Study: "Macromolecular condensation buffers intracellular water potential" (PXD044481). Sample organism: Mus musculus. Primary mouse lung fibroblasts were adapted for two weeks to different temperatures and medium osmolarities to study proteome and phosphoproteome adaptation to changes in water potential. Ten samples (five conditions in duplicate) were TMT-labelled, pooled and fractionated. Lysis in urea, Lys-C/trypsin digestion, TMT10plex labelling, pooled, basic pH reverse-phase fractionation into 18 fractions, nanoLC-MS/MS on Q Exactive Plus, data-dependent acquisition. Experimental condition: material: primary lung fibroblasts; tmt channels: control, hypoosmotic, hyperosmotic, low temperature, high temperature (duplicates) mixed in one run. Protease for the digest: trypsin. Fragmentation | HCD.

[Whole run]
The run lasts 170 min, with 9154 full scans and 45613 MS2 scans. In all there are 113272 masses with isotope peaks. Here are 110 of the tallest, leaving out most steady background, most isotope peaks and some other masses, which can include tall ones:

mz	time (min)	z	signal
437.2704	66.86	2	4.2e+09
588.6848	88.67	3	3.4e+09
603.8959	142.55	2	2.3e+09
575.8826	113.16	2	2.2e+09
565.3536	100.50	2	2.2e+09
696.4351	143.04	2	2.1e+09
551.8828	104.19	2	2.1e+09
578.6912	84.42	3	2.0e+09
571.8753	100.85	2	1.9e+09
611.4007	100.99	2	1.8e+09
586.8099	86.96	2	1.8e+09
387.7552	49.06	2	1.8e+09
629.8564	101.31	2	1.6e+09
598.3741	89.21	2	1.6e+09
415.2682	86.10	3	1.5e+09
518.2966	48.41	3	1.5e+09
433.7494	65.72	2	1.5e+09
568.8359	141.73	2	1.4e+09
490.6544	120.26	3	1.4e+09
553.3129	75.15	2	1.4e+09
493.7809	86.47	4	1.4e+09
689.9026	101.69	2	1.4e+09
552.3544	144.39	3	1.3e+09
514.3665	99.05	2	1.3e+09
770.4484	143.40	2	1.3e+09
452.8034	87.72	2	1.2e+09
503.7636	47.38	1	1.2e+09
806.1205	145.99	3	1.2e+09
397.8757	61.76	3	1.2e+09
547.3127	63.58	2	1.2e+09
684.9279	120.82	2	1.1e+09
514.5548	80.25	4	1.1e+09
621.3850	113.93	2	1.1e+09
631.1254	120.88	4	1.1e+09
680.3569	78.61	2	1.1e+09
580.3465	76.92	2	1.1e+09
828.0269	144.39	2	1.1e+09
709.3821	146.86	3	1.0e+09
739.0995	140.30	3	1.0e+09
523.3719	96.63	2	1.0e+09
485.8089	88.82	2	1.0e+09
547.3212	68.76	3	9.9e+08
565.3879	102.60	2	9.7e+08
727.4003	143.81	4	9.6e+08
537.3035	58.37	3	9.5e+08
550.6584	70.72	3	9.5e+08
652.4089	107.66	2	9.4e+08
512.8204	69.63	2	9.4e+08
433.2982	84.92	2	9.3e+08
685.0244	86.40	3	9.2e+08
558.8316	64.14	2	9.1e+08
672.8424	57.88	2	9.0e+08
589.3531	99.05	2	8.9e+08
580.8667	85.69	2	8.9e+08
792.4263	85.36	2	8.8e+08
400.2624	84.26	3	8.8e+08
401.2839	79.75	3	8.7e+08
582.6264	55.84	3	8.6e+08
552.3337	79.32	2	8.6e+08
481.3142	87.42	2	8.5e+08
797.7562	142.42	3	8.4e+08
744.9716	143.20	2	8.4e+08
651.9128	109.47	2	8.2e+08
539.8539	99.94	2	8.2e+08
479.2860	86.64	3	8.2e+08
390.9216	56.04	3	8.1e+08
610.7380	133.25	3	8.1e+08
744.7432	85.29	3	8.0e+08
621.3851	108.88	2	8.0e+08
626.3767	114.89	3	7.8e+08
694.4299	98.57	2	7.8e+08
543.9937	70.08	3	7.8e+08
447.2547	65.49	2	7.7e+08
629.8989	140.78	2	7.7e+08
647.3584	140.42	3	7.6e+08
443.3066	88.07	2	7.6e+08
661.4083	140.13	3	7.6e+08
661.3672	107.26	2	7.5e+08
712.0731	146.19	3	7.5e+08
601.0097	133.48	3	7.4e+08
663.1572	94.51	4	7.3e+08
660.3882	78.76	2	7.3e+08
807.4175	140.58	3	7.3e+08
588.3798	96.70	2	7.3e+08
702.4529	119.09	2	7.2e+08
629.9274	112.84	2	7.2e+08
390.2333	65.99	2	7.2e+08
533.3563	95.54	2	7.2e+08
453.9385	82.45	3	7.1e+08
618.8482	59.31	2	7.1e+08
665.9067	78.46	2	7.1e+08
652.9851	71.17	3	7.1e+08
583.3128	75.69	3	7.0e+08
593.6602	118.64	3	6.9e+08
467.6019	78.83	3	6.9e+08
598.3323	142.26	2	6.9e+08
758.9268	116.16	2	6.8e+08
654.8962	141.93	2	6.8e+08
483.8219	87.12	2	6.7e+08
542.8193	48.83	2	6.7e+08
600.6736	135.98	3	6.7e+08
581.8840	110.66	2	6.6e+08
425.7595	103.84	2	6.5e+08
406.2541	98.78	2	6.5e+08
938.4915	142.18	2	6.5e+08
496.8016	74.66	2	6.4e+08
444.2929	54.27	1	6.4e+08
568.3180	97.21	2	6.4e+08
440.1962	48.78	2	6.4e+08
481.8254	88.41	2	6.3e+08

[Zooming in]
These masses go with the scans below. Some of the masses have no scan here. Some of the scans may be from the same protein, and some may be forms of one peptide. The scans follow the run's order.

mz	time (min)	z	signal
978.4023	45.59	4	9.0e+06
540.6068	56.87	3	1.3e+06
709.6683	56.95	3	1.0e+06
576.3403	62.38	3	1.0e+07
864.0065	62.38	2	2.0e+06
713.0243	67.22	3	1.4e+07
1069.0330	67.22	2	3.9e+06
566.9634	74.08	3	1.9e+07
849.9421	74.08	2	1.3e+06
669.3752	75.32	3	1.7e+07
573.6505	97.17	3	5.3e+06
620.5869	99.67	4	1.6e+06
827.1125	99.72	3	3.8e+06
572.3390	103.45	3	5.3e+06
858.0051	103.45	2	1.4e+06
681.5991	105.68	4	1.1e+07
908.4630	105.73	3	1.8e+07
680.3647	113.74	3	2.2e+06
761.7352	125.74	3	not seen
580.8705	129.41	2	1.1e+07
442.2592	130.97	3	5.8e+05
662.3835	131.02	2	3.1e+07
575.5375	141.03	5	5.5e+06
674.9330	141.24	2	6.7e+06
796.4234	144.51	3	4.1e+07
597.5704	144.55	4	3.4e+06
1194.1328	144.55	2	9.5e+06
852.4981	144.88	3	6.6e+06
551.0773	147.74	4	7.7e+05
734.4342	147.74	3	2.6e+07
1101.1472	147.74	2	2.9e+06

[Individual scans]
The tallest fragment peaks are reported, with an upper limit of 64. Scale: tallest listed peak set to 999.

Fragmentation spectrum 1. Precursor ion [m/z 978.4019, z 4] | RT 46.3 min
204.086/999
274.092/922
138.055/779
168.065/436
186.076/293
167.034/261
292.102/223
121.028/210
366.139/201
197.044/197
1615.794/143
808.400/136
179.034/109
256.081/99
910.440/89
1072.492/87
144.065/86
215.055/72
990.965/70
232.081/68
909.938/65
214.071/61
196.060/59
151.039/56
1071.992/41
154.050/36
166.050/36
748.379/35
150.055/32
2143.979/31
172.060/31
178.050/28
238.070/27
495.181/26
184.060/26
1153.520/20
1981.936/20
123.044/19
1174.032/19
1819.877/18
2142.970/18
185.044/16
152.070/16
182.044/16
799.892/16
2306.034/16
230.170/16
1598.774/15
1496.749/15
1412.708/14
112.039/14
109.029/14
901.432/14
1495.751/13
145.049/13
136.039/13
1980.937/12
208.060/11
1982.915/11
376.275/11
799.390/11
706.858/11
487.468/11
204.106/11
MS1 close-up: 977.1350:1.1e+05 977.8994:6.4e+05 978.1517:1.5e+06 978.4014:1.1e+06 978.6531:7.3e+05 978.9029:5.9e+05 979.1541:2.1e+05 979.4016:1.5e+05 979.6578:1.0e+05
Peak annotations: no assignments
Match: no confident match

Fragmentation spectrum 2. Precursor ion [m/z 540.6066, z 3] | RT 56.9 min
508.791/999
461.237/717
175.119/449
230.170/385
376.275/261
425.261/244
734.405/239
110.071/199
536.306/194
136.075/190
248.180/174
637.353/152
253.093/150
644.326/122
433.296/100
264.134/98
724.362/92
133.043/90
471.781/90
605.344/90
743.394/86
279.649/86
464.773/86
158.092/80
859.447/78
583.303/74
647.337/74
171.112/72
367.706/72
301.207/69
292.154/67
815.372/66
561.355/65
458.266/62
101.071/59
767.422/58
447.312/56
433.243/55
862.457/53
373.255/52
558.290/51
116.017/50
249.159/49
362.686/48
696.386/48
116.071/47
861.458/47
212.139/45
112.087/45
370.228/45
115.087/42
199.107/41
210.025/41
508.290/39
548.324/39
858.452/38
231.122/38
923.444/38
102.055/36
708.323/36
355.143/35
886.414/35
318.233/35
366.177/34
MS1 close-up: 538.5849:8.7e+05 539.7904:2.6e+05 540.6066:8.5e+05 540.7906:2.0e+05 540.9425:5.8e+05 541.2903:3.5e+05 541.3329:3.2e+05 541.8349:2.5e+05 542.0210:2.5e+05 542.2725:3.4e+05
Peak annotations:
376.275: y(1)
536.306: y(2)
637.353: y(3)
734.405: y(4)
367.706: y(4)(2+)
301.207: b(1)
461.237: b(2)
558.290: b(3)
815.372: b(5)
886.414: b(6)
433.243: a(2)
355.143: internal C(+57.02)PP
133.043: immonium C(cam)
230.170: whole tag
Match: (+229.16)-AC(+57.02)PPC(+57.02)APTC(+57.02)K(+229.16)
P(correct): 99%
Other possibilities: none found
Source protein: Receptor tyrosine-protein kinase erbB-2 (Erbb2, P70424)

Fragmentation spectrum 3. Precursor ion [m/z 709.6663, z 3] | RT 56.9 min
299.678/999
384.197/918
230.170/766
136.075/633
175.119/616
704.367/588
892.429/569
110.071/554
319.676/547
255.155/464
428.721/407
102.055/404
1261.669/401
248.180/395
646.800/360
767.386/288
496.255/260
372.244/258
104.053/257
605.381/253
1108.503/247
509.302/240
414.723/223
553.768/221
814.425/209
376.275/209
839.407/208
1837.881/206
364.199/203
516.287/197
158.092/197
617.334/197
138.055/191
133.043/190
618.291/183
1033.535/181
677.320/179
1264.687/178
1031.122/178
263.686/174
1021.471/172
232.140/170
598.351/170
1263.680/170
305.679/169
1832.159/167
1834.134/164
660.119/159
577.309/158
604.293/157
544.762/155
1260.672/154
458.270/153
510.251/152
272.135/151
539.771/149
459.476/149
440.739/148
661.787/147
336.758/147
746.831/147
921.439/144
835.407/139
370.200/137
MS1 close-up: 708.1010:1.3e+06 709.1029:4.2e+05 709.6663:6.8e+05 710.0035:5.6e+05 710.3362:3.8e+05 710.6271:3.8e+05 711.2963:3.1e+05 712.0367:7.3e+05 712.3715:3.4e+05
Peak annotations:
175.119: y(1)
516.287: y(4)
617.334: y(5)
704.367: y(6)
835.407: y(7)
892.429: y(8)
1021.471: y(9)
1108.503: y(10)
598.351: b(3)
299.678: b(3)(2+)
364.199: b(4)(2+)
428.721: b(5)(2+)
510.251: b(6)(2+)
553.768: b(7)(2+)
618.291: b(8)(2+)
646.800: b(9)(2+)
158.092: y(1)-NH3
272.135: y(2)-NH3
839.407: b(5)-NH3
544.762: b(7)-H2O(2+)
746.831: b(11)-H2O(2+)
102.055: immonium E
104.053: immonium M
136.075: immonium Y
230.170: whole tag
Match: (+229.16)-RPDEEYSEGMSTVQNR
P(correct): 99%
Other possibilities: none found
Source protein: Zinc finger protein 654 (Znf654, Q9DAU9)

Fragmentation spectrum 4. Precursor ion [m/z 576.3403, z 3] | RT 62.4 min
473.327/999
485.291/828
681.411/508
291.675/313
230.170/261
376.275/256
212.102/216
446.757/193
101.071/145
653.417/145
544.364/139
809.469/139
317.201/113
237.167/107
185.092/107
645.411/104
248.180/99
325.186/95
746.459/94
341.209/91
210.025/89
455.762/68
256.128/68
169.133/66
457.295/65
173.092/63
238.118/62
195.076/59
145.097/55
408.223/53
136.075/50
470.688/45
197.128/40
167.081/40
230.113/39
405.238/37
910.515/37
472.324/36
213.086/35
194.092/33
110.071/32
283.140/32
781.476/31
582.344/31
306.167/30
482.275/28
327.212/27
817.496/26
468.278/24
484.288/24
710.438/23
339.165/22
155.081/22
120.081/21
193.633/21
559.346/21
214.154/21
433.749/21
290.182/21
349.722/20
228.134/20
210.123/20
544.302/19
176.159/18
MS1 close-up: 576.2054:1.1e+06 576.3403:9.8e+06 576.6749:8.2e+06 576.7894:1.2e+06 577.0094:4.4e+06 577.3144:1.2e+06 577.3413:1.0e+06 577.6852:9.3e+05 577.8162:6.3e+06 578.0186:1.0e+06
Peak annotations:
376.275: y(1)
473.327: y(2)
237.167: y(2)(2+)
544.364: y(3)
645.411: y(4)
746.459: y(5)
817.496: y(6)
317.201: b(1)
485.291: b(3)
582.344: b(4)
681.411: b(5)
809.469: b(6)
910.515: b(7)
457.295: a(3)
653.417: a(5)
781.476: a(6)
145.097: internal TA-CO
155.081: internal TA-H2O
169.133: internal PV-CO
173.092: internal TA
197.128: internal PV
212.102: internal QT-H2O
228.134: internal VQ
230.113: internal QT
325.186: internal PVQ
101.071: immonium Q
230.170: whole tag
Match: (+229.16)-SPAPVQTATTAPK(+229.16)
P(correct): 99%
Other possibilities: none found
Source protein: Eukaryotic translation initiation factor 4 gamma 3 (Eif4g3, Q80XI3)

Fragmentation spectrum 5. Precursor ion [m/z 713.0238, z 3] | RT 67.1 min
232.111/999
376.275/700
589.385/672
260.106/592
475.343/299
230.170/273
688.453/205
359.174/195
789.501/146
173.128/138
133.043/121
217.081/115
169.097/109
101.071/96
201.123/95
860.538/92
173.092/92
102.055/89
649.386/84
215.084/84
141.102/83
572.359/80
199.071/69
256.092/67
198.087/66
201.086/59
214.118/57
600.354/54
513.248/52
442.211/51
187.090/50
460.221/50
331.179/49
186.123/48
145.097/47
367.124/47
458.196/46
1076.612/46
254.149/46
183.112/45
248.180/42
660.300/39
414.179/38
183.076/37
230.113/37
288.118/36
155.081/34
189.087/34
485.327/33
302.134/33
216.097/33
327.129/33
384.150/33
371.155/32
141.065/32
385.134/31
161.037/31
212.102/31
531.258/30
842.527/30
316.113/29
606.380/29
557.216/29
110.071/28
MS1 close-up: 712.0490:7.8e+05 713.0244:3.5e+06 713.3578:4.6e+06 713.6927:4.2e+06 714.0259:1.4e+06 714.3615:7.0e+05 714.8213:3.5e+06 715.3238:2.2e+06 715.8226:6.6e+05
Peak annotations:
376.275: y(1)
475.343: y(2)
589.385: y(3)
688.453: y(4)
789.501: y(5)
860.538: y(6)
1076.612: y(8)
260.106: b(2)
359.174: b(3)
460.221: b(4)
531.258: b(5)
660.300: b(6)
572.359: y(3)-NH3
842.527: y(6)-H2O
442.211: b(4)-H2O
513.248: b(5)-H2O
133.043: a(1)
232.111: a(2)
331.179: a(3)
145.097: internal TA-CO
155.081: internal TA-H2O
173.092: internal TA
173.128: internal VT-CO
183.076: internal AE-H2O
183.112: internal VT-H2O
186.123: internal VN-CO
189.087: internal SE-CO
198.087: internal QS-H2O
199.071: internal SE-H2O
201.086: internal AE
201.123: internal VT
212.102: internal TQ-H2O
214.118: internal VN
216.097: internal QS
217.081: internal SE
230.113: internal TQ
288.118: internal SEA
302.134: internal TAE
316.113: internal AED
101.071: immonium Q
102.055: immonium E
230.170: whole tag
Match: C(+57.02)VVTAEDGTQSEATVNVK(+229.16)
P(correct): 99%
Other possibilities: none found
Source protein: Neural cell adhesion molecule 1 (Ncam1, P13595)

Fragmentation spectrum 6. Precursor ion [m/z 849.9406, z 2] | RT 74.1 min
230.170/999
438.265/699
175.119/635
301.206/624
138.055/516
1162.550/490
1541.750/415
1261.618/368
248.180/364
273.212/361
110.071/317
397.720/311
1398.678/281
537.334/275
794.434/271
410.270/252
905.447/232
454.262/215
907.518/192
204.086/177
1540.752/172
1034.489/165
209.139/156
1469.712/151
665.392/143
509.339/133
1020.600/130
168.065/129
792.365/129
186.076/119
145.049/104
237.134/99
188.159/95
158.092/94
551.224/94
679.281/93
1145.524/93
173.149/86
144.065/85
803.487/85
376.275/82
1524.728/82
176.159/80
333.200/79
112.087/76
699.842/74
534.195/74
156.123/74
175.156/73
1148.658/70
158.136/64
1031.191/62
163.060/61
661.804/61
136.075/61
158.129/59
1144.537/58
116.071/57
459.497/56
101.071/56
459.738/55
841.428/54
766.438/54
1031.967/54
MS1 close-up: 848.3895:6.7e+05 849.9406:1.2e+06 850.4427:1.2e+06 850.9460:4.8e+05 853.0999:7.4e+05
Peak annotations:
175.119: y(1)
551.224: y(4)
679.281: y(5)
792.365: y(6)
905.447: y(7)
1034.489: y(8)
1162.550: y(9)
1261.618: y(10)
1398.678: y(11)
699.842: y(11)(2+)
301.206: b(1)
438.265: b(2)
537.334: b(3)
665.392: b(4)
794.434: b(5)
907.518: b(6)
454.262: b(6)(2+)
1020.600: b(7)
1148.658: b(8)
158.092: y(1)-NH3
534.195: y(4)-NH3
1144.537: y(9)-H2O
1145.524: y(9)-NH3
273.212: a(1)
410.270: a(2)
509.339: a(3)
766.438: a(5)
841.428: precursor-NH3(2+)
209.139: internal HV-CO
237.134: internal HV
101.071: immonium Q
110.071: immonium H
112.087: immonium R-NH3
230.170: whole tag
Match: (+229.16)-AHVQELLQC(+57.02)SER
P(correct): 99%
Other possibilities: none found
Source protein: FYVE and coiled-coil domain-containing protein 1 (Fyco1, Q8VDC1)

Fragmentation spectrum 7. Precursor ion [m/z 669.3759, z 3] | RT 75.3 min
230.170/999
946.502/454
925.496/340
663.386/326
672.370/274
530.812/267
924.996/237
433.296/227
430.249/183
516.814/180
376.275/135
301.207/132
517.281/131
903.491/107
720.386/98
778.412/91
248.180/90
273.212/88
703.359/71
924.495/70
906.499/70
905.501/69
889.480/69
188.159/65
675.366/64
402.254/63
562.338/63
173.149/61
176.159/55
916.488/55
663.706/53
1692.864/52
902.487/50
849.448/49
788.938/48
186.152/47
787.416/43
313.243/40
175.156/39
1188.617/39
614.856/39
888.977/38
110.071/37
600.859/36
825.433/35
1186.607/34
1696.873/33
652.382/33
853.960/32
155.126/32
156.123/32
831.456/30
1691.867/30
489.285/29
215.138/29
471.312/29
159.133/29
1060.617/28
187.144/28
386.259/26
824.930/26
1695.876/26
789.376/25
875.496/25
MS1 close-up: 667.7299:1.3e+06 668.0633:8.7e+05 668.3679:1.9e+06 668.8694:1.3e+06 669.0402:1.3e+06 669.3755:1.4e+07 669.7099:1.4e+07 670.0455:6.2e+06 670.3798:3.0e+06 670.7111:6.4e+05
Peak annotations:
376.275: y(1)
433.296: y(2)
562.338: y(3)
663.386: y(4)
778.412: y(5)
849.448: y(6)
946.502: y(7)
652.382: y(8)(2+)
788.938: y(10)(2+)
301.207: b(1)
430.249: b(2)
517.281: b(3)
703.359: b(4)
1060.617: b(5)
530.812: b(5)(2+)
614.856: b(7)(2+)
672.370: b(8)(2+)
787.416: b(10)(2+)
273.212: a(1)
402.254: a(2)
489.285: a(3)
675.366: a(4)
230.170: whole tag
Match: (+229.16)-AESWK(+229.16)PADTEGK(+229.16)
P(correct): 99%
Other possibilities: none found
Source protein: Eukaryotic translation initiation factor 4 gamma 3 (Eif4g3, Q80XI3)

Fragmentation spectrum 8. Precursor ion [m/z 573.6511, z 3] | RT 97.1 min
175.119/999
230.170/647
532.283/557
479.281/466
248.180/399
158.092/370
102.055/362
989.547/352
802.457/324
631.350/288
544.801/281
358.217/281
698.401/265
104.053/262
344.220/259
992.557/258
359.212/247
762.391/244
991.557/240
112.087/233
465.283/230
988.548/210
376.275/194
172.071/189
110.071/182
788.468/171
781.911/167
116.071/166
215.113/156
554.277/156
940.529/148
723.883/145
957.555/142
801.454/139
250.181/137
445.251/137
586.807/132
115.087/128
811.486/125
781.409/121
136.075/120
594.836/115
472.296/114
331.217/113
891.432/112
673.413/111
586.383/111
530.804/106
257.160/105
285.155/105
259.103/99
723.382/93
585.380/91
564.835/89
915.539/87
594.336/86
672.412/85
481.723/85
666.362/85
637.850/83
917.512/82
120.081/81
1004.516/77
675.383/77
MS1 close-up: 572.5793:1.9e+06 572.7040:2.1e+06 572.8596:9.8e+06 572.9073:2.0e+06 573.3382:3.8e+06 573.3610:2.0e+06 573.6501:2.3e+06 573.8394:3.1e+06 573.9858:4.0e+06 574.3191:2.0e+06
Peak annotations:
175.119: y(1)
445.251: y(4)
532.283: y(5)
631.350: y(6)
762.391: y(7)
891.432: y(8)
1004.516: y(9)
250.181: b(2)(2+)
586.383: b(3)
358.217: b(4)(2+)
957.555: b(6)
479.281: b(6)(2+)
544.801: b(7)(2+)
594.336: b(8)(2+)
637.850: b(9)(2+)
666.362: b(10)(2+)
723.382: b(11)(2+)
158.092: y(1)-NH3
257.160: y(2)-NH3
698.401: b(4)-NH3
811.486: b(5)-NH3
940.529: b(6)-NH3
172.071: internal GN
259.103: internal SGN
102.055: immonium E
104.053: immonium M
112.087: immonium R-NH3
230.170: whole tag
594.836: b(8)(2+) isotope
723.883: b(11)(2+) isotope
Match: (+229.16)-LRSELEMVSGNVR
P(correct): 99%
Other possibilities: none found
Source protein: Target of Myb1 membrane trafficking protein (Tom1, O88746)

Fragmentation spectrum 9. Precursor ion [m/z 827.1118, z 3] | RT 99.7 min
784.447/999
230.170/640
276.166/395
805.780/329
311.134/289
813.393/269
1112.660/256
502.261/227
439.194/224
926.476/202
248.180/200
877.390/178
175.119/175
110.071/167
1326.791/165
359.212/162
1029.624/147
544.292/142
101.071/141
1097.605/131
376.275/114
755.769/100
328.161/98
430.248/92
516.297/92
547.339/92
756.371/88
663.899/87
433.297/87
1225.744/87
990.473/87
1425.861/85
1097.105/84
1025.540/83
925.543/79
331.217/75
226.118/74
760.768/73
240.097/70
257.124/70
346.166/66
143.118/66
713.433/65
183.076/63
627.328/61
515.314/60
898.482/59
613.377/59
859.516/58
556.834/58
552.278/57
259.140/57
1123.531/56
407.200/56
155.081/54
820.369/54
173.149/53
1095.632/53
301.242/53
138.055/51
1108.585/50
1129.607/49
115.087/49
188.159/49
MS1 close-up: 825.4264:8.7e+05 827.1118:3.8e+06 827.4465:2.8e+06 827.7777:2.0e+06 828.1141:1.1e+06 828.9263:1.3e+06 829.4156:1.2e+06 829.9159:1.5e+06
Peak annotations:
175.119: y(1)
276.166: y(2)
502.261: y(4)
859.516: y(5)
1029.624: y(7)
515.314: y(7)(2+)
1025.540: y(16)(2+)
359.212: b(1)
430.248: b(2)
544.292: b(3)
820.369: b(5)
877.390: b(6)
990.473: b(7)
259.140: y(2)-NH3
1112.660: y(8)-CH4SO
1225.744: y(9)-CH4SO
1326.791: y(10)-CH4SO
1425.861: y(11)-CH4SO
627.328: b(4)-CH4SO
756.371: b(5)-CH4SO
813.393: b(6)-CH4SO
926.476: b(7)-CH4SO
331.217: a(1)
516.297: a(3)
805.780: precursor-CH4SO(3+)
230.170: whole tag
Match: (+229.16)-EANM(+15.99)EGIVTIM(+15.99)GLK(+229.16)PETR
P(correct): 99%
Other possibilities: none found
Source protein: Neural cell adhesion molecule 1 (Ncam1, P13595)

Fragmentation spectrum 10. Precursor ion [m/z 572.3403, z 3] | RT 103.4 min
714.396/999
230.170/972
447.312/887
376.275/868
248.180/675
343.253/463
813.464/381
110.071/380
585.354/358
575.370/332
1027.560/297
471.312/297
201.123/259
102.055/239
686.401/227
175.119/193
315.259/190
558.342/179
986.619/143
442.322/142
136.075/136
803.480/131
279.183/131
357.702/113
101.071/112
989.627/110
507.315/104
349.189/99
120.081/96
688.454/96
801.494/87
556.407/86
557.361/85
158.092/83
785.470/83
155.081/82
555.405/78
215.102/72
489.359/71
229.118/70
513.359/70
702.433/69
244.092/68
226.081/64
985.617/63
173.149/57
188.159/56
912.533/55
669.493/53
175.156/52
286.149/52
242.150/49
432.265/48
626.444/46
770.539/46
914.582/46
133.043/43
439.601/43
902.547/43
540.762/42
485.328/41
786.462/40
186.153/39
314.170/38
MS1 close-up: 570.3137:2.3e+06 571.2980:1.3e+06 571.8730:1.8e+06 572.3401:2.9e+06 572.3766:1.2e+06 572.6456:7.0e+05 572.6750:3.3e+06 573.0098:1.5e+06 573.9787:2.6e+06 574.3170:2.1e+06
Peak annotations:
376.275: y(1)
447.312: y(2)
575.370: y(3)
688.454: y(4)
803.480: y(5)
902.547: y(6)
343.253: b(1)
471.312: b(2)
585.354: b(3)
714.396: b(4)
813.464: b(5)
912.533: b(6)
1027.560: b(7)
558.342: y(3)-NH3
785.470: y(5)-H2O
315.259: a(1)
557.361: a(3)
686.401: a(4)
201.123: internal EV-CO
215.102: internal VD
226.081: internal NE-H2O
229.118: internal EV
242.150: internal LQ
244.092: internal NE
314.170: internal VVD
101.071: immonium Q
102.055: immonium E
230.170: whole tag
Match: (+229.16)-LQNEVVDLQAK(+229.16)
P(correct): 99%
Other possibilities: none found
Source protein: FYVE and coiled-coil domain-containing protein 1 (Fyco1, Q8VDC1)

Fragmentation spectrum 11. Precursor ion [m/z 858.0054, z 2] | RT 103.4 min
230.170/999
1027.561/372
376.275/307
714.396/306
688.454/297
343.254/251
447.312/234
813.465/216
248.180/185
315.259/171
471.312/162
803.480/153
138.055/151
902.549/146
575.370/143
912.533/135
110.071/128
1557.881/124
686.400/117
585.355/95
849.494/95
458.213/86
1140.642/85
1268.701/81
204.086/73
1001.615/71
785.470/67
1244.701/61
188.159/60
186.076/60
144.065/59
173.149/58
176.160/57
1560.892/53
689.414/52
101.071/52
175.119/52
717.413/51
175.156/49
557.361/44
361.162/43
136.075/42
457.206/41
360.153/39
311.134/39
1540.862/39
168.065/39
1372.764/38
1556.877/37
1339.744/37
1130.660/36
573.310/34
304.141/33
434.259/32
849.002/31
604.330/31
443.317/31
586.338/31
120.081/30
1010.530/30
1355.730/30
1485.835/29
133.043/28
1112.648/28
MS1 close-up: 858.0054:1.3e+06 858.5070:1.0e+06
The same neutral mass as scan 10, in a different charge state and at about the same time. Shared peaks include scan 10's b(6), b(7), y(1), y(2), y(3), y(4), y(5) and y(6).
Peak annotations:
376.275: y(1)
447.312: y(2)
575.370: y(3)
688.454: y(4)
803.480: y(5)
902.549: y(6)
1001.615: y(7)
1130.660: y(8)
1244.701: y(9)
1372.764: y(10)
343.254: b(1)
471.312: b(2)
585.355: b(3)
714.396: b(4)
813.465: b(5)
912.533: b(6)
1027.561: b(7)
1140.642: b(8)
1268.701: b(9)
1339.744: b(10)
785.470: y(5)-H2O
1112.648: y(8)-H2O
1355.730: y(10)-NH3
1010.530: b(7)-NH3
315.259: a(1)
443.317: a(2)
557.361: a(3)
686.400: a(4)
849.002: precursor-H2O(2+)
849.494: precursor-NH3(2+)
101.071: immonium Q
230.170: whole tag
Match: (+229.16)-LQNEVVDLQAK(+229.16)
P(correct): 99%
Other possibilities: none found
Source protein: FYVE and coiled-coil domain-containing protein 1 (Fyco1, Q8VDC1)

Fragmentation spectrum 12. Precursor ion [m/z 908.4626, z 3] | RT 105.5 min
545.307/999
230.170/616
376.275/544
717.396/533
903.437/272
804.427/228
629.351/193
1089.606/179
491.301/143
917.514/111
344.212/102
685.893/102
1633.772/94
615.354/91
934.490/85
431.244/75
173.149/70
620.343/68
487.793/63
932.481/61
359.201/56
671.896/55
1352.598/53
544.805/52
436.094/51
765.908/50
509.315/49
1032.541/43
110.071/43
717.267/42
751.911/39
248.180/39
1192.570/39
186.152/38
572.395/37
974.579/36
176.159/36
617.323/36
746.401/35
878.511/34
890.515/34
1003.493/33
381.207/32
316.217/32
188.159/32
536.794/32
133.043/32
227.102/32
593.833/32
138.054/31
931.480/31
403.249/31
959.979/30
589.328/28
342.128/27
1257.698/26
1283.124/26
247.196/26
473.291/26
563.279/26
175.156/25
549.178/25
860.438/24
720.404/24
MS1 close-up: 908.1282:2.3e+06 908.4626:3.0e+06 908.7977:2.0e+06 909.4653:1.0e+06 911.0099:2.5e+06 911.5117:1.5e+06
Peak annotations:
376.275: y(1)
491.301: y(2)
620.343: y(3)
717.396: y(4)
359.201: y(4)(2+)
804.427: y(5)
917.514: y(6)
1032.541: y(7)
1192.570: y(8)
1352.598: y(9)
1633.772: y(12)
344.212: b(1)
431.244: b(2)
617.323: b(3)
974.579: b(4)
487.793: b(4)(2+)
1089.606: b(5)
545.307: b(5)(2+)
593.833: b(6)(2+)
1257.698: b(7)
629.351: b(7)(2+)
685.893: b(8)(2+)
765.908: b(9)(2+)
903.437: b(11)(2+)
959.979: b(12)(2+)
1003.493: b(13)(2+)
473.291: y(2)-H2O
536.794: b(5)-NH3(2+)
316.217: a(1)
403.249: a(2)
589.328: a(3)
227.102: internal PE
342.128: internal PED
436.094: internal C(+57.02)C(+57.02)D
549.178: internal LC(+57.02)C(+57.02)D
717.267: internal PALC(+57.02)C(+57.02)D
746.401: internal SWK(+229.16)D
133.043: immonium C(cam)
230.170: whole tag
Match: (+229.16)-NSWK(+229.16)DPALC(+57.02)C(+57.02)DLSPEDK(+229.16) selected as M+1
P(correct): 99%
Other possibilities: none found
Source protein: Extracellular matrix protein 1 (Ecm1, Q61508)

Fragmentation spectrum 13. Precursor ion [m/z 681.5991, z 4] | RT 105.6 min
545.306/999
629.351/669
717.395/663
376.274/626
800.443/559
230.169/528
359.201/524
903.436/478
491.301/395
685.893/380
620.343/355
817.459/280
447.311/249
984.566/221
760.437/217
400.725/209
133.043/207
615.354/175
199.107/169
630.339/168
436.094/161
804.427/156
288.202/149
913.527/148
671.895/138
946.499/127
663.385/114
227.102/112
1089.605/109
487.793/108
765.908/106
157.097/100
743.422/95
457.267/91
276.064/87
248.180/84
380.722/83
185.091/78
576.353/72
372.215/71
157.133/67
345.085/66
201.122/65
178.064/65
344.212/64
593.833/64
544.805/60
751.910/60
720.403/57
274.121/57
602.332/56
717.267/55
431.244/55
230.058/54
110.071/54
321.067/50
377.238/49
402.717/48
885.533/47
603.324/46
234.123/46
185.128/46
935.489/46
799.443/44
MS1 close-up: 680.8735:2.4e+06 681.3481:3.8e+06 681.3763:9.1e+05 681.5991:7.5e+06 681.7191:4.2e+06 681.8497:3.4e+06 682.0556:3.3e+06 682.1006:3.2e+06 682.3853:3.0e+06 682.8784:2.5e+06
Peak annotations:
376.274: y(1)
491.301: y(2)
620.343: y(3)
717.395: y(4)
359.201: y(4)(2+)
804.427: y(5)
402.717: y(5)(2+)
344.212: b(1)
431.244: b(2)
487.793: b(4)(2+)
1089.605: b(5)
545.306: b(5)(2+)
593.833: b(6)(2+)
629.351: b(7)(2+)
685.893: b(8)(2+)
765.908: b(9)(2+)
903.436: b(11)(2+)
602.332: y(3)-H2O
157.097: internal SP-CO
157.133: internal AL-CO
185.091: internal SP
185.128: internal AL
199.107: internal PE-CO
201.122: internal LS
227.102: internal PE
274.121: internal LC(+57.02)
276.064: internal C(+57.02)D
321.067: internal C(+57.02)C(+57.02)
436.094: internal C(+57.02)C(+57.02)D
717.267: internal PALC(+57.02)C(+57.02)D
133.043: immonium C(cam)
230.169: whole tag
Match: (+229.16)-NSWK(+229.16)DPALC(+57.02)C(+57.02)DLSPEDK(+229.16) selected as M+1
P(correct): 99%
Other possibilities: none found
Source protein: Extracellular matrix protein 1 (Ecm1, Q61508)

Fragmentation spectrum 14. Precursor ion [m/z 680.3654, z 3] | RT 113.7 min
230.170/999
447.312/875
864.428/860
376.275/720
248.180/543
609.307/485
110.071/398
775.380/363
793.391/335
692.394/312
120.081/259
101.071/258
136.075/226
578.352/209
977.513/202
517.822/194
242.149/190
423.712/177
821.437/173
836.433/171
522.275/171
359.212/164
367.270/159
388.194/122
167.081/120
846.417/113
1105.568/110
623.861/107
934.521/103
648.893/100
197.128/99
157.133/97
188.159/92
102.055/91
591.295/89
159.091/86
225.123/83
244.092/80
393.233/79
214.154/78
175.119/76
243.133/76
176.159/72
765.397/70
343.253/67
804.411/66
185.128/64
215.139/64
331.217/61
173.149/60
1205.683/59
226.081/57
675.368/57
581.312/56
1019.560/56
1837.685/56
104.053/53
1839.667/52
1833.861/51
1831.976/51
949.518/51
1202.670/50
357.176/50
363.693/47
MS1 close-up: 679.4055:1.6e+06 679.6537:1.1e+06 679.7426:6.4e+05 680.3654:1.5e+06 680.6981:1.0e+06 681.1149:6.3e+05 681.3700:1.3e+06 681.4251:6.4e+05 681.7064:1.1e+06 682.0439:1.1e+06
Peak annotations:
376.275: y(1)
447.312: y(2)
578.352: y(3)
692.394: y(4)
821.437: y(5)
934.521: y(6)
359.212: b(1)
522.275: b(2)
609.307: b(3)
793.391: b(5)
864.428: b(6)
977.513: b(7)
1105.568: b(8)
675.368: y(4)-NH3
804.411: y(5)-NH3
591.295: b(3)-H2O
775.380: b(5)-H2O
846.417: b(6)-H2O
331.217: a(1)
581.312: a(3)
765.397: a(5)
836.433: a(6)
949.518: a(7)
157.133: internal AL-CO
185.128: internal AL
214.154: internal LQ-CO
215.139: internal LE-CO
225.123: internal LE-H2O
226.081: internal EN-H2O
242.149: internal LQ
243.133: internal LE
244.092: internal EN
357.176: internal LEN
101.071: immonium Q
102.055: immonium E
104.053: immonium M
136.075: immonium Y
230.170: whole tag
Match: (+229.16)-EYSPSALQLENMAK(+229.16)
P(correct): 99%
Other possibilities: none found
Source protein: FYVE and coiled-coil domain-containing protein 1 (Fyco1, Q8VDC1)

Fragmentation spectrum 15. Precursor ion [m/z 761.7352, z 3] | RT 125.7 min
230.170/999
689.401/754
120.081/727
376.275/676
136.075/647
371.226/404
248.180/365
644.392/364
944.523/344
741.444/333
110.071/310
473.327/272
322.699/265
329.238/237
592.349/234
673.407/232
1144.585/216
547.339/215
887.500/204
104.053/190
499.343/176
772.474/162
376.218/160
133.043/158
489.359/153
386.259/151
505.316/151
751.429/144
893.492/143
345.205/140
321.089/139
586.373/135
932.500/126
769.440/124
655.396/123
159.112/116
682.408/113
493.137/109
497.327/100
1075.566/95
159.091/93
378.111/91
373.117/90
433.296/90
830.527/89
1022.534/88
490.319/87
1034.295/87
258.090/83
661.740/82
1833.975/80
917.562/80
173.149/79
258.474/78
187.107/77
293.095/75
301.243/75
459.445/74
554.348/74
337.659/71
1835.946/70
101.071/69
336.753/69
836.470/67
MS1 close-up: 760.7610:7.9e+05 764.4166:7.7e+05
Peak annotations:
376.275: y(1)
505.316: y(2)
592.349: y(3)
689.401: y(4)
345.205: y(4)(2+)
836.470: y(5)
893.492: y(6)
1022.534: y(7)
386.259: b(2)
499.343: b(3)
586.373: b(4)
673.407: b(5)
772.474: b(6)
887.500: b(7)
944.523: b(8)
1075.566: b(9)
655.396: b(5)-H2O
1144.585: b(10)-H2O
104.053: immonium M
120.081: immonium F
230.170: whole tag
Match: (+229.16)-GVISSVDGMSVEGFPSEK(+229.16)
P(correct): 99%
Other possibilities: none found
Source protein: Zinc finger FYVE domain-containing protein 16 (Zfyve16, Q80U44)

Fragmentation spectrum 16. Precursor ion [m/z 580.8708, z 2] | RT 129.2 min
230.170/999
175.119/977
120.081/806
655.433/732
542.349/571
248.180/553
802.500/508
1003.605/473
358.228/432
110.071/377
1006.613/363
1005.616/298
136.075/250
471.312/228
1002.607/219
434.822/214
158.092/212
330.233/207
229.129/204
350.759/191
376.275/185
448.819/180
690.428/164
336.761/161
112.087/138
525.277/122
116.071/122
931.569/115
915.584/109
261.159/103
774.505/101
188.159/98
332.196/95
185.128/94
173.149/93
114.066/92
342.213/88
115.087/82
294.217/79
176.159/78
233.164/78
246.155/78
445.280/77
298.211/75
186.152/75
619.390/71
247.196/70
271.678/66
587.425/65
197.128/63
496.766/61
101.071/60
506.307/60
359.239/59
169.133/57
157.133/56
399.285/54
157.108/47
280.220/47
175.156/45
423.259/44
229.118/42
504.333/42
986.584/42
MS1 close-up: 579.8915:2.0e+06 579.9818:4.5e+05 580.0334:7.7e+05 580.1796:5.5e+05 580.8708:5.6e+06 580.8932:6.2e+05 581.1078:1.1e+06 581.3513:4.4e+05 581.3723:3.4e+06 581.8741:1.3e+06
Peak annotations:
175.119: y(1)
246.155: y(2)
359.239: y(3)
506.307: y(4)
619.390: y(5)
690.428: y(6)
358.228: b(1)
471.312: b(2)
542.349: b(3)
655.433: b(4)
802.500: b(5)
915.584: b(6)
157.108: y(1)-H2O
158.092: y(1)-NH3
229.129: y(2)-NH3
342.213: y(3)-NH3
330.233: a(1)
774.505: a(5)
157.133: internal LA-CO
185.128: internal LA
233.164: internal LF-CO
261.159: internal LF
298.211: internal LAL
332.196: internal ALF
445.280: internal LALF
101.071: immonium Q
112.087: immonium R-NH3
120.081: immonium F
230.170: whole tag
Match: (+229.16)-QLALFLAR
P(correct): 99%
Other possibilities: none found
Source protein: Phosphatidylserine lipase ABHD16A (Abhd16a, Q9Z1Q2) (or a close relative)

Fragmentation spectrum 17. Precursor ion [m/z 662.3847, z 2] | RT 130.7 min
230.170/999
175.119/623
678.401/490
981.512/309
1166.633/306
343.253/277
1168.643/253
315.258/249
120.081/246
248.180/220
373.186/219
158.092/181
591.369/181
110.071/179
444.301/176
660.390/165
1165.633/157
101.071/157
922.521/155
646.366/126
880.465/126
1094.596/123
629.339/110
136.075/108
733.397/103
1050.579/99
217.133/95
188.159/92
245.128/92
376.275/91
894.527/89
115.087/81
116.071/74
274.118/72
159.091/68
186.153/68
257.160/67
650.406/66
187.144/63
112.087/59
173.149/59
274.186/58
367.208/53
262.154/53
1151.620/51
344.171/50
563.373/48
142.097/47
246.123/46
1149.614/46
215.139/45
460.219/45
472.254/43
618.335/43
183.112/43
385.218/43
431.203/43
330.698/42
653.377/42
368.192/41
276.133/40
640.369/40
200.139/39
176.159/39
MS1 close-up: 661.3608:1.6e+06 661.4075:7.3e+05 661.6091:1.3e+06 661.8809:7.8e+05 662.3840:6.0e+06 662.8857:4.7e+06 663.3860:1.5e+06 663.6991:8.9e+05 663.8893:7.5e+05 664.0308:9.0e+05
Peak annotations:
175.119: y(1)
274.186: y(2)
646.366: y(5)
733.397: y(6)
880.465: y(7)
981.512: y(8)
343.253: b(1)
444.301: b(2)
591.369: b(3)
678.401: b(4)
922.521: b(6)
1050.579: b(7)
158.092: y(1)-NH3
257.160: y(2)-NH3
385.218: y(3)-NH3
629.339: y(5)-NH3
660.390: b(4)-H2O
315.258: a(1)
563.373: a(3)
650.406: a(4)
894.527: a(6)
653.377: precursor-H2O(2+)
217.133: internal PF-CO
245.128: internal PF
276.133: internal FQ
373.186: internal PFQ
460.219: internal SPFQ
472.254: internal PFQV
101.071: immonium Q
112.087: immonium R-NH3
120.081: immonium F
230.170: whole tag
Match: (+229.16)-LTFSPFQVR
P(correct): 99%
Other possibilities: none found
Source protein: Alpha-mannosidase 2C1 (Man2c1, Q91W89)

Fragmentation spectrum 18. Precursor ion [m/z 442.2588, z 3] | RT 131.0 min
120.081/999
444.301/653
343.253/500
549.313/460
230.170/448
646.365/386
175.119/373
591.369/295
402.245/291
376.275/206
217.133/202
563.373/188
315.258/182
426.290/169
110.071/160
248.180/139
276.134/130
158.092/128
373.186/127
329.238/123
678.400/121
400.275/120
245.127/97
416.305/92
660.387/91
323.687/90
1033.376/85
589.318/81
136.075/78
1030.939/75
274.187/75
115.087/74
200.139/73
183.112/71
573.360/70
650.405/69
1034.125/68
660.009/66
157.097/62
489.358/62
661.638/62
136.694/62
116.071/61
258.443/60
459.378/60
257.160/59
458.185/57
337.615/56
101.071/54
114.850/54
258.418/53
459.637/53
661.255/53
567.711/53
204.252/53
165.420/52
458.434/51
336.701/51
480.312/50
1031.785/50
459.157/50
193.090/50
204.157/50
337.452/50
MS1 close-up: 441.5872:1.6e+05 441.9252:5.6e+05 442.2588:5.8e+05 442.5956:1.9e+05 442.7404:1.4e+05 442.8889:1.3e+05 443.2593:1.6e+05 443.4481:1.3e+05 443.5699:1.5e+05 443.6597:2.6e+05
Peak annotations:
175.119: y(1)
274.187: y(2)
402.245: y(3)
549.313: y(4)
646.365: y(5)
323.687: y(5)(2+)
343.253: b(1)
444.301: b(2)
591.369: b(3)
678.400: b(4)
158.092: y(1)-NH3
257.160: y(2)-NH3
426.290: b(2)-H2O
573.360: b(3)-H2O
660.387: b(4)-H2O
315.258: a(1)
416.305: a(2)
563.373: a(3)
650.405: a(4)
217.133: internal PF-CO
245.127: internal PF
276.134: internal FQ
373.186: internal PFQ
101.071: immonium Q
120.081: immonium F
230.170: whole tag
Match: (+229.16)-LTFSPFQVR selected as M+1
P(correct): 99%
Other possibilities: none found
Source protein: Alpha-mannosidase 2C1 (Man2c1, Q91W89)

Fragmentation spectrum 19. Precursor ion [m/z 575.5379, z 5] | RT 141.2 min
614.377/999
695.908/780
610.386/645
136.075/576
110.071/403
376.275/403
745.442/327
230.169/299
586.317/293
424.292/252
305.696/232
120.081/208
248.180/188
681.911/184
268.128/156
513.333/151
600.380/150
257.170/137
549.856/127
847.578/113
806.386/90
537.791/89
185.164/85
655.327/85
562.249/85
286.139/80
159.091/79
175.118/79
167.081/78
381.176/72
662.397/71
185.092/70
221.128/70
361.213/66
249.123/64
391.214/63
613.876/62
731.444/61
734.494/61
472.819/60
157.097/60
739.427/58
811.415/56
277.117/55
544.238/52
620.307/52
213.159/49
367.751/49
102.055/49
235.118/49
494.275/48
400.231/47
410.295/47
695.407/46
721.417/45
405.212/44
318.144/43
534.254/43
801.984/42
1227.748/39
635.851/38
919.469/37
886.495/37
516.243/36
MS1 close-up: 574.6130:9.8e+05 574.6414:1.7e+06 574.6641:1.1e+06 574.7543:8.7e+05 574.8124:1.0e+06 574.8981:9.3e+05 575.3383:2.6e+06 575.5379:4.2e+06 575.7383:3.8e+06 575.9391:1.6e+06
Peak annotations:
376.275: y(1)
513.333: y(2)
257.170: y(2)(2+)
610.386: y(3)
305.696: y(3)(2+)
739.427: y(4)
886.495: y(5)
494.275: y(6)(2+)
537.791: y(7)(2+)
586.317: y(8)(2+)
391.214: y(8)(3+)
635.851: y(9)(2+)
734.494: b(2)
367.751: b(2)(2+)
847.578: b(3)
424.292: b(3)(2+)
472.819: b(4)(2+)
549.856: b(6)(2+)
1227.748: b(7)
614.377: b(7)(2+)
695.908: b(8)(2+)
745.442: b(9)(2+)
801.984: b(10)(2+)
721.417: y(4)-H2O
361.213: y(4)-H2O(2+)
157.097: internal PS-CO
167.081: internal PS-H2O
185.092: internal PS
185.164: internal VL-CO
213.159: internal VL
221.128: internal TF-CO
235.118: internal PH
249.123: internal TF
268.128: internal PST-H2O
277.117: internal FE
286.139: internal PST
381.176: internal PPGE
544.238: internal PPGEY
562.249: internal PSTFE
102.055: immonium E
110.071: immonium H
120.081: immonium F
136.075: immonium Y
230.169: whole tag
Match: (+229.16)-FK(+229.16)LPPGEYVLVPSTFEPHK(+229.16) selected as M+1
P(correct): 99%
Other possibilities: none found
Source protein: Calpain-2 catalytic subunit (Capn2, O08529)

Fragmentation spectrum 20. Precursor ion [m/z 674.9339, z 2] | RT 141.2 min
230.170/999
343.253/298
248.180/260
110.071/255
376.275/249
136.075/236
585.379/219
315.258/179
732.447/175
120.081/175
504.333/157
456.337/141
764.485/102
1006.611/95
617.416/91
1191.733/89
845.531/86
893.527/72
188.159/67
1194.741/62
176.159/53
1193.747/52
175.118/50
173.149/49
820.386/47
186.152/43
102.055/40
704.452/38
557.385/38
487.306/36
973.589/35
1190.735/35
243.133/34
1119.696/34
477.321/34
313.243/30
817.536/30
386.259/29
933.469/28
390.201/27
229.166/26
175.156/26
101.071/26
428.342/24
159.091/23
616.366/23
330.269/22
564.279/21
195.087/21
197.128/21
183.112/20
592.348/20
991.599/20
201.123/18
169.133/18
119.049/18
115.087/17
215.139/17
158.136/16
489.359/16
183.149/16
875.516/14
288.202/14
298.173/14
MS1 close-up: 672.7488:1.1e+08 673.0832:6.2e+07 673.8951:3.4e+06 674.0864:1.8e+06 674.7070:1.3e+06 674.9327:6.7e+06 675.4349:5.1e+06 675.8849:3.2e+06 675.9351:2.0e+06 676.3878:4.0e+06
Peak annotations:
376.275: y(1)
504.333: y(2)
617.416: y(3)
764.485: y(4)
893.527: y(5)
1006.611: y(6)
343.253: b(1)
456.337: b(2)
585.379: b(3)
732.447: b(4)
845.531: b(5)
973.589: b(6)
487.306: y(2)-NH3
875.516: y(5)-H2O
315.258: a(1)
428.342: a(2)
557.385: a(3)
704.452: a(4)
817.536: a(5)
215.139: internal LE-CO
243.133: internal LE
390.201: internal LEF
101.071: immonium Q
102.055: immonium E
120.081: immonium F
230.170: whole tag
Match: (+229.16)-LLEFIQK(+229.16)
P(correct): 99%
Other possibilities: none found
Source protein: Elongator complex protein 4 (Elp4, Q9ER73)

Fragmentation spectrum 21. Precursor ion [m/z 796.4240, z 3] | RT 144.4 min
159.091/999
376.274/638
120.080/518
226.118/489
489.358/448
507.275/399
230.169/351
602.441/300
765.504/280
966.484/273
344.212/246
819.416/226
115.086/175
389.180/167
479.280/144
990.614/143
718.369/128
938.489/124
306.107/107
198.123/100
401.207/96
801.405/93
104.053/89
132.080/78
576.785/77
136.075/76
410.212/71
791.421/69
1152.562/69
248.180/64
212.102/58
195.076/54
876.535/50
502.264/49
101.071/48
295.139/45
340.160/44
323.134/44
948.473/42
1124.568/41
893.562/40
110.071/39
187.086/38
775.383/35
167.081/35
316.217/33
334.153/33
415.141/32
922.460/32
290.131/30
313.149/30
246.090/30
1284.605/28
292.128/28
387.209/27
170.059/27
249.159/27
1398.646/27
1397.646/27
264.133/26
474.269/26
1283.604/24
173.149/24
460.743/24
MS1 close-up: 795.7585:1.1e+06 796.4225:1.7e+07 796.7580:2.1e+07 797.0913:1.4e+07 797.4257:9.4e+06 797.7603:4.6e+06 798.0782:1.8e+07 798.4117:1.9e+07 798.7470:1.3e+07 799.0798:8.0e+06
Peak annotations:
376.274: y(1)
489.358: y(2)
602.441: y(3)
765.504: y(4)
893.562: y(5)
990.614: y(6)
344.212: b(1)
507.275: b(2)
718.369: b(4)
819.416: b(5)
966.484: b(6)
1152.562: b(7)
1283.604: b(8)
1397.646: b(9)
876.535: y(5)-NH3
801.405: b(5)-H2O
948.473: b(6)-H2O
316.217: a(1)
479.280: a(2)
791.421: a(5)
938.489: a(6)
1124.568: a(7)
198.123: internal PQ-CO
212.102: internal PN
226.118: internal PQ
246.090: internal MN
264.133: internal QY-CO
292.128: internal QY
295.139: internal PNT-H2O
313.149: internal PNT
334.153: internal FW
340.160: internal NPQ
389.180: internal PQY
502.264: internal PQYL
101.071: immonium Q
104.053: immonium M
120.080: immonium F
136.075: immonium Y
159.091: immonium W
230.169: whole tag
1284.605: b(8) isotope
1398.646: b(9) isotope
Match: (+229.16)-NYPNTFWMNPQYLIK(+229.16)
P(correct): 99%
Other possibilities: none found
Source protein: Calpain-2 catalytic subunit (Capn2, O08529)

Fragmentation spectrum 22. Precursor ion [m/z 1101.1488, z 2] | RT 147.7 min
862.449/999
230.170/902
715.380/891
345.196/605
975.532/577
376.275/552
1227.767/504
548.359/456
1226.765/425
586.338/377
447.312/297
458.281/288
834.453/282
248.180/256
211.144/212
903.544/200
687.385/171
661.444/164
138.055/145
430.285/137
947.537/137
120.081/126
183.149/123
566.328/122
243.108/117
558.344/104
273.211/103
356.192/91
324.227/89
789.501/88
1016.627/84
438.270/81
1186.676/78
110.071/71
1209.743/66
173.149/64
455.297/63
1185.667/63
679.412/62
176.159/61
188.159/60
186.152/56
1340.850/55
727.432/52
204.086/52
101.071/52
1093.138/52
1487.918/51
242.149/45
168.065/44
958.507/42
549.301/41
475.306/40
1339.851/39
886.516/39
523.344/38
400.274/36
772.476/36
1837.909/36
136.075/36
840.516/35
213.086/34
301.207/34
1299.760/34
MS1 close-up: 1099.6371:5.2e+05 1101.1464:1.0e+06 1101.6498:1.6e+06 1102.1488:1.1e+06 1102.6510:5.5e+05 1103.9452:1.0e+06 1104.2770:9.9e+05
Peak annotations:
376.275: y(1)
447.312: y(2)
548.359: y(3)
661.444: y(4)
789.501: y(5)
903.544: y(6)
1016.627: y(7)
1226.765: y(9)
1339.851: y(10)
345.196: b(1)
458.281: b(2)
586.338: b(3)
715.380: b(4)
862.449: b(5)
975.532: b(6)
1185.667: b(8)
772.476: y(5)-NH3
886.516: y(6)-NH3
1209.743: y(9)-NH3
958.507: b(6)-NH3
430.285: a(2)
558.344: a(3)
687.385: a(4)
834.453: a(5)
947.537: a(6)
183.149: internal IP-CO
211.144: internal IP
242.149: internal LQ
243.108: internal NQ
324.227: internal IPL
356.192: internal INQ
438.270: internal PLIN
566.328: internal PLINQ
679.412: internal PLINQI
101.071: immonium Q
120.081: immonium F
230.170: whole tag
1186.676: b(8) isotope
1227.767: y(9) isotope
1340.850: y(10) isotope
Match: (+229.16)-DLQEFIPLINQITAK(+229.16)
P(correct): 99%
Other possibilities: none found
Source protein: Exportin-T (Xpot, Q9CRT8)

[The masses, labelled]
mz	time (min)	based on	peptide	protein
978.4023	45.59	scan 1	unknown	-
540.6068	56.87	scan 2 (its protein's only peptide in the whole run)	(+229.16)-AC(+57.02)PPC(+57.02)APTC(+57.02)K(+229.16)	Erbb2 (rests on one peptide)
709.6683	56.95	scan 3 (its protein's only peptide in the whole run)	(+229.16)-RPDEEYSEGMSTVQNR	Znf654 (rests on one peptide)
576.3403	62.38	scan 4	(+229.16)-SPAPVQTATTAPK(+229.16)	Eif4g3
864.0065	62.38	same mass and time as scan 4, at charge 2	(+229.16)-SPAPVQTATTAPK(+229.16)	Eif4g3
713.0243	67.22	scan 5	C(+57.02)VVTAEDGTQSEATVNVK(+229.16)	Ncam1
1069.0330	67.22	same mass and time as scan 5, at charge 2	C(+57.02)VVTAEDGTQSEATVNVK(+229.16)	Ncam1
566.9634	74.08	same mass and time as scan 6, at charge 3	(+229.16)-AHVQELLQC(+57.02)SER	Fyco1
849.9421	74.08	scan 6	(+229.16)-AHVQELLQC(+57.02)SER	Fyco1
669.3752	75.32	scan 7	(+229.16)-AESWK(+229.16)PADTEGK(+229.16)	Eif4g3
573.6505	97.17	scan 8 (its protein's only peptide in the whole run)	(+229.16)-LRSELEMVSGNVR	Tom1 (rests on one peptide)
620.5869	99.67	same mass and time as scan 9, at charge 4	(+229.16)-EANM(+15.99)EGIVTIM(+15.99)GLK(+229.16)PETR	Ncam1
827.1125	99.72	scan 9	(+229.16)-EANM(+15.99)EGIVTIM(+15.99)GLK(+229.16)PETR	Ncam1
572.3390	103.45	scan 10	(+229.16)-LQNEVVDLQAK(+229.16)	Fyco1
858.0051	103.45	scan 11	(+229.16)-LQNEVVDLQAK(+229.16)	Fyco1
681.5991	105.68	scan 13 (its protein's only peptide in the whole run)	(+229.16)-NSWK(+229.16)DPALC(+57.02)C(+57.02)DLSPEDK(+229.16) selected as M+1	Ecm1 (rests on one peptide)
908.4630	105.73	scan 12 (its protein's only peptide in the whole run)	(+229.16)-NSWK(+229.16)DPALC(+57.02)C(+57.02)DLSPEDK(+229.16) selected as M+1	Ecm1 (rests on one peptide)
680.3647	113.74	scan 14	(+229.16)-EYSPSALQLENMAK(+229.16)	Fyco1
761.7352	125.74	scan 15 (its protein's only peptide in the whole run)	(+229.16)-GVISSVDGMSVEGFPSEK(+229.16)	Zfyve16 (rests on one peptide)
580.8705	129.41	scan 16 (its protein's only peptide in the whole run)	(+229.16)-QLALFLAR	Abhd16a (or a close relative) (rests on one peptide)
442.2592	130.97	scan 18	(+229.16)-LTFSPFQVR selected as M+1	Man2c1
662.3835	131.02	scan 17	(+229.16)-LTFSPFQVR	Man2c1
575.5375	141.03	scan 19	(+229.16)-FK(+229.16)LPPGEYVLVPSTFEPHK(+229.16) selected as M+1	Capn2
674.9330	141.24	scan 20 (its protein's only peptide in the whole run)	(+229.16)-LLEFIQK(+229.16)	Elp4 (rests on one peptide)
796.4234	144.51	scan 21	(+229.16)-NYPNTFWMNPQYLIK(+229.16)	Capn2
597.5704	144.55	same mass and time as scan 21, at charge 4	(+229.16)-NYPNTFWMNPQYLIK(+229.16)	Capn2
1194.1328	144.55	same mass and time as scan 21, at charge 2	(+229.16)-NYPNTFWMNPQYLIK(+229.16)	Capn2
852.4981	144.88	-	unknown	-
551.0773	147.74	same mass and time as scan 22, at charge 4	(+229.16)-DLQEFIPLINQITAK(+229.16)	Xpot
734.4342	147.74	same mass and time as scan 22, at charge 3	(+229.16)-DLQEFIPLINQITAK(+229.16)	Xpot
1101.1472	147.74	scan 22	(+229.16)-DLQEFIPLINQITAK(+229.16)	Xpot

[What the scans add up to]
- Scans 4 and 7: 2 peptides of Eukaryotic translation initiation factor 4 gamma 3 (Eif4g3, Q80XI3). These scans cover residues 490-502 and 605-616 of its 1579 residues.
- Scans 5 and 9: 2 peptides of Neural cell adhesion molecule 1 (Ncam1, P13595). These scans cover residues 96-113 and 555-572 of its 1115 residues.
- Scans 6, 10, 11 and 14: 3 peptides of FYVE and coiled-coil domain-containing protein 1 (Fyco1, Q8VDC1). These scans cover residues 327-340, 747-757 and 799-810 of its 1437 residues.
- Scans 19 and 21: 2 peptides of Calpain-2 catalytic subunit (Capn2, O08529). These scans cover residues 376-390 and 475-493 of its 700 residues.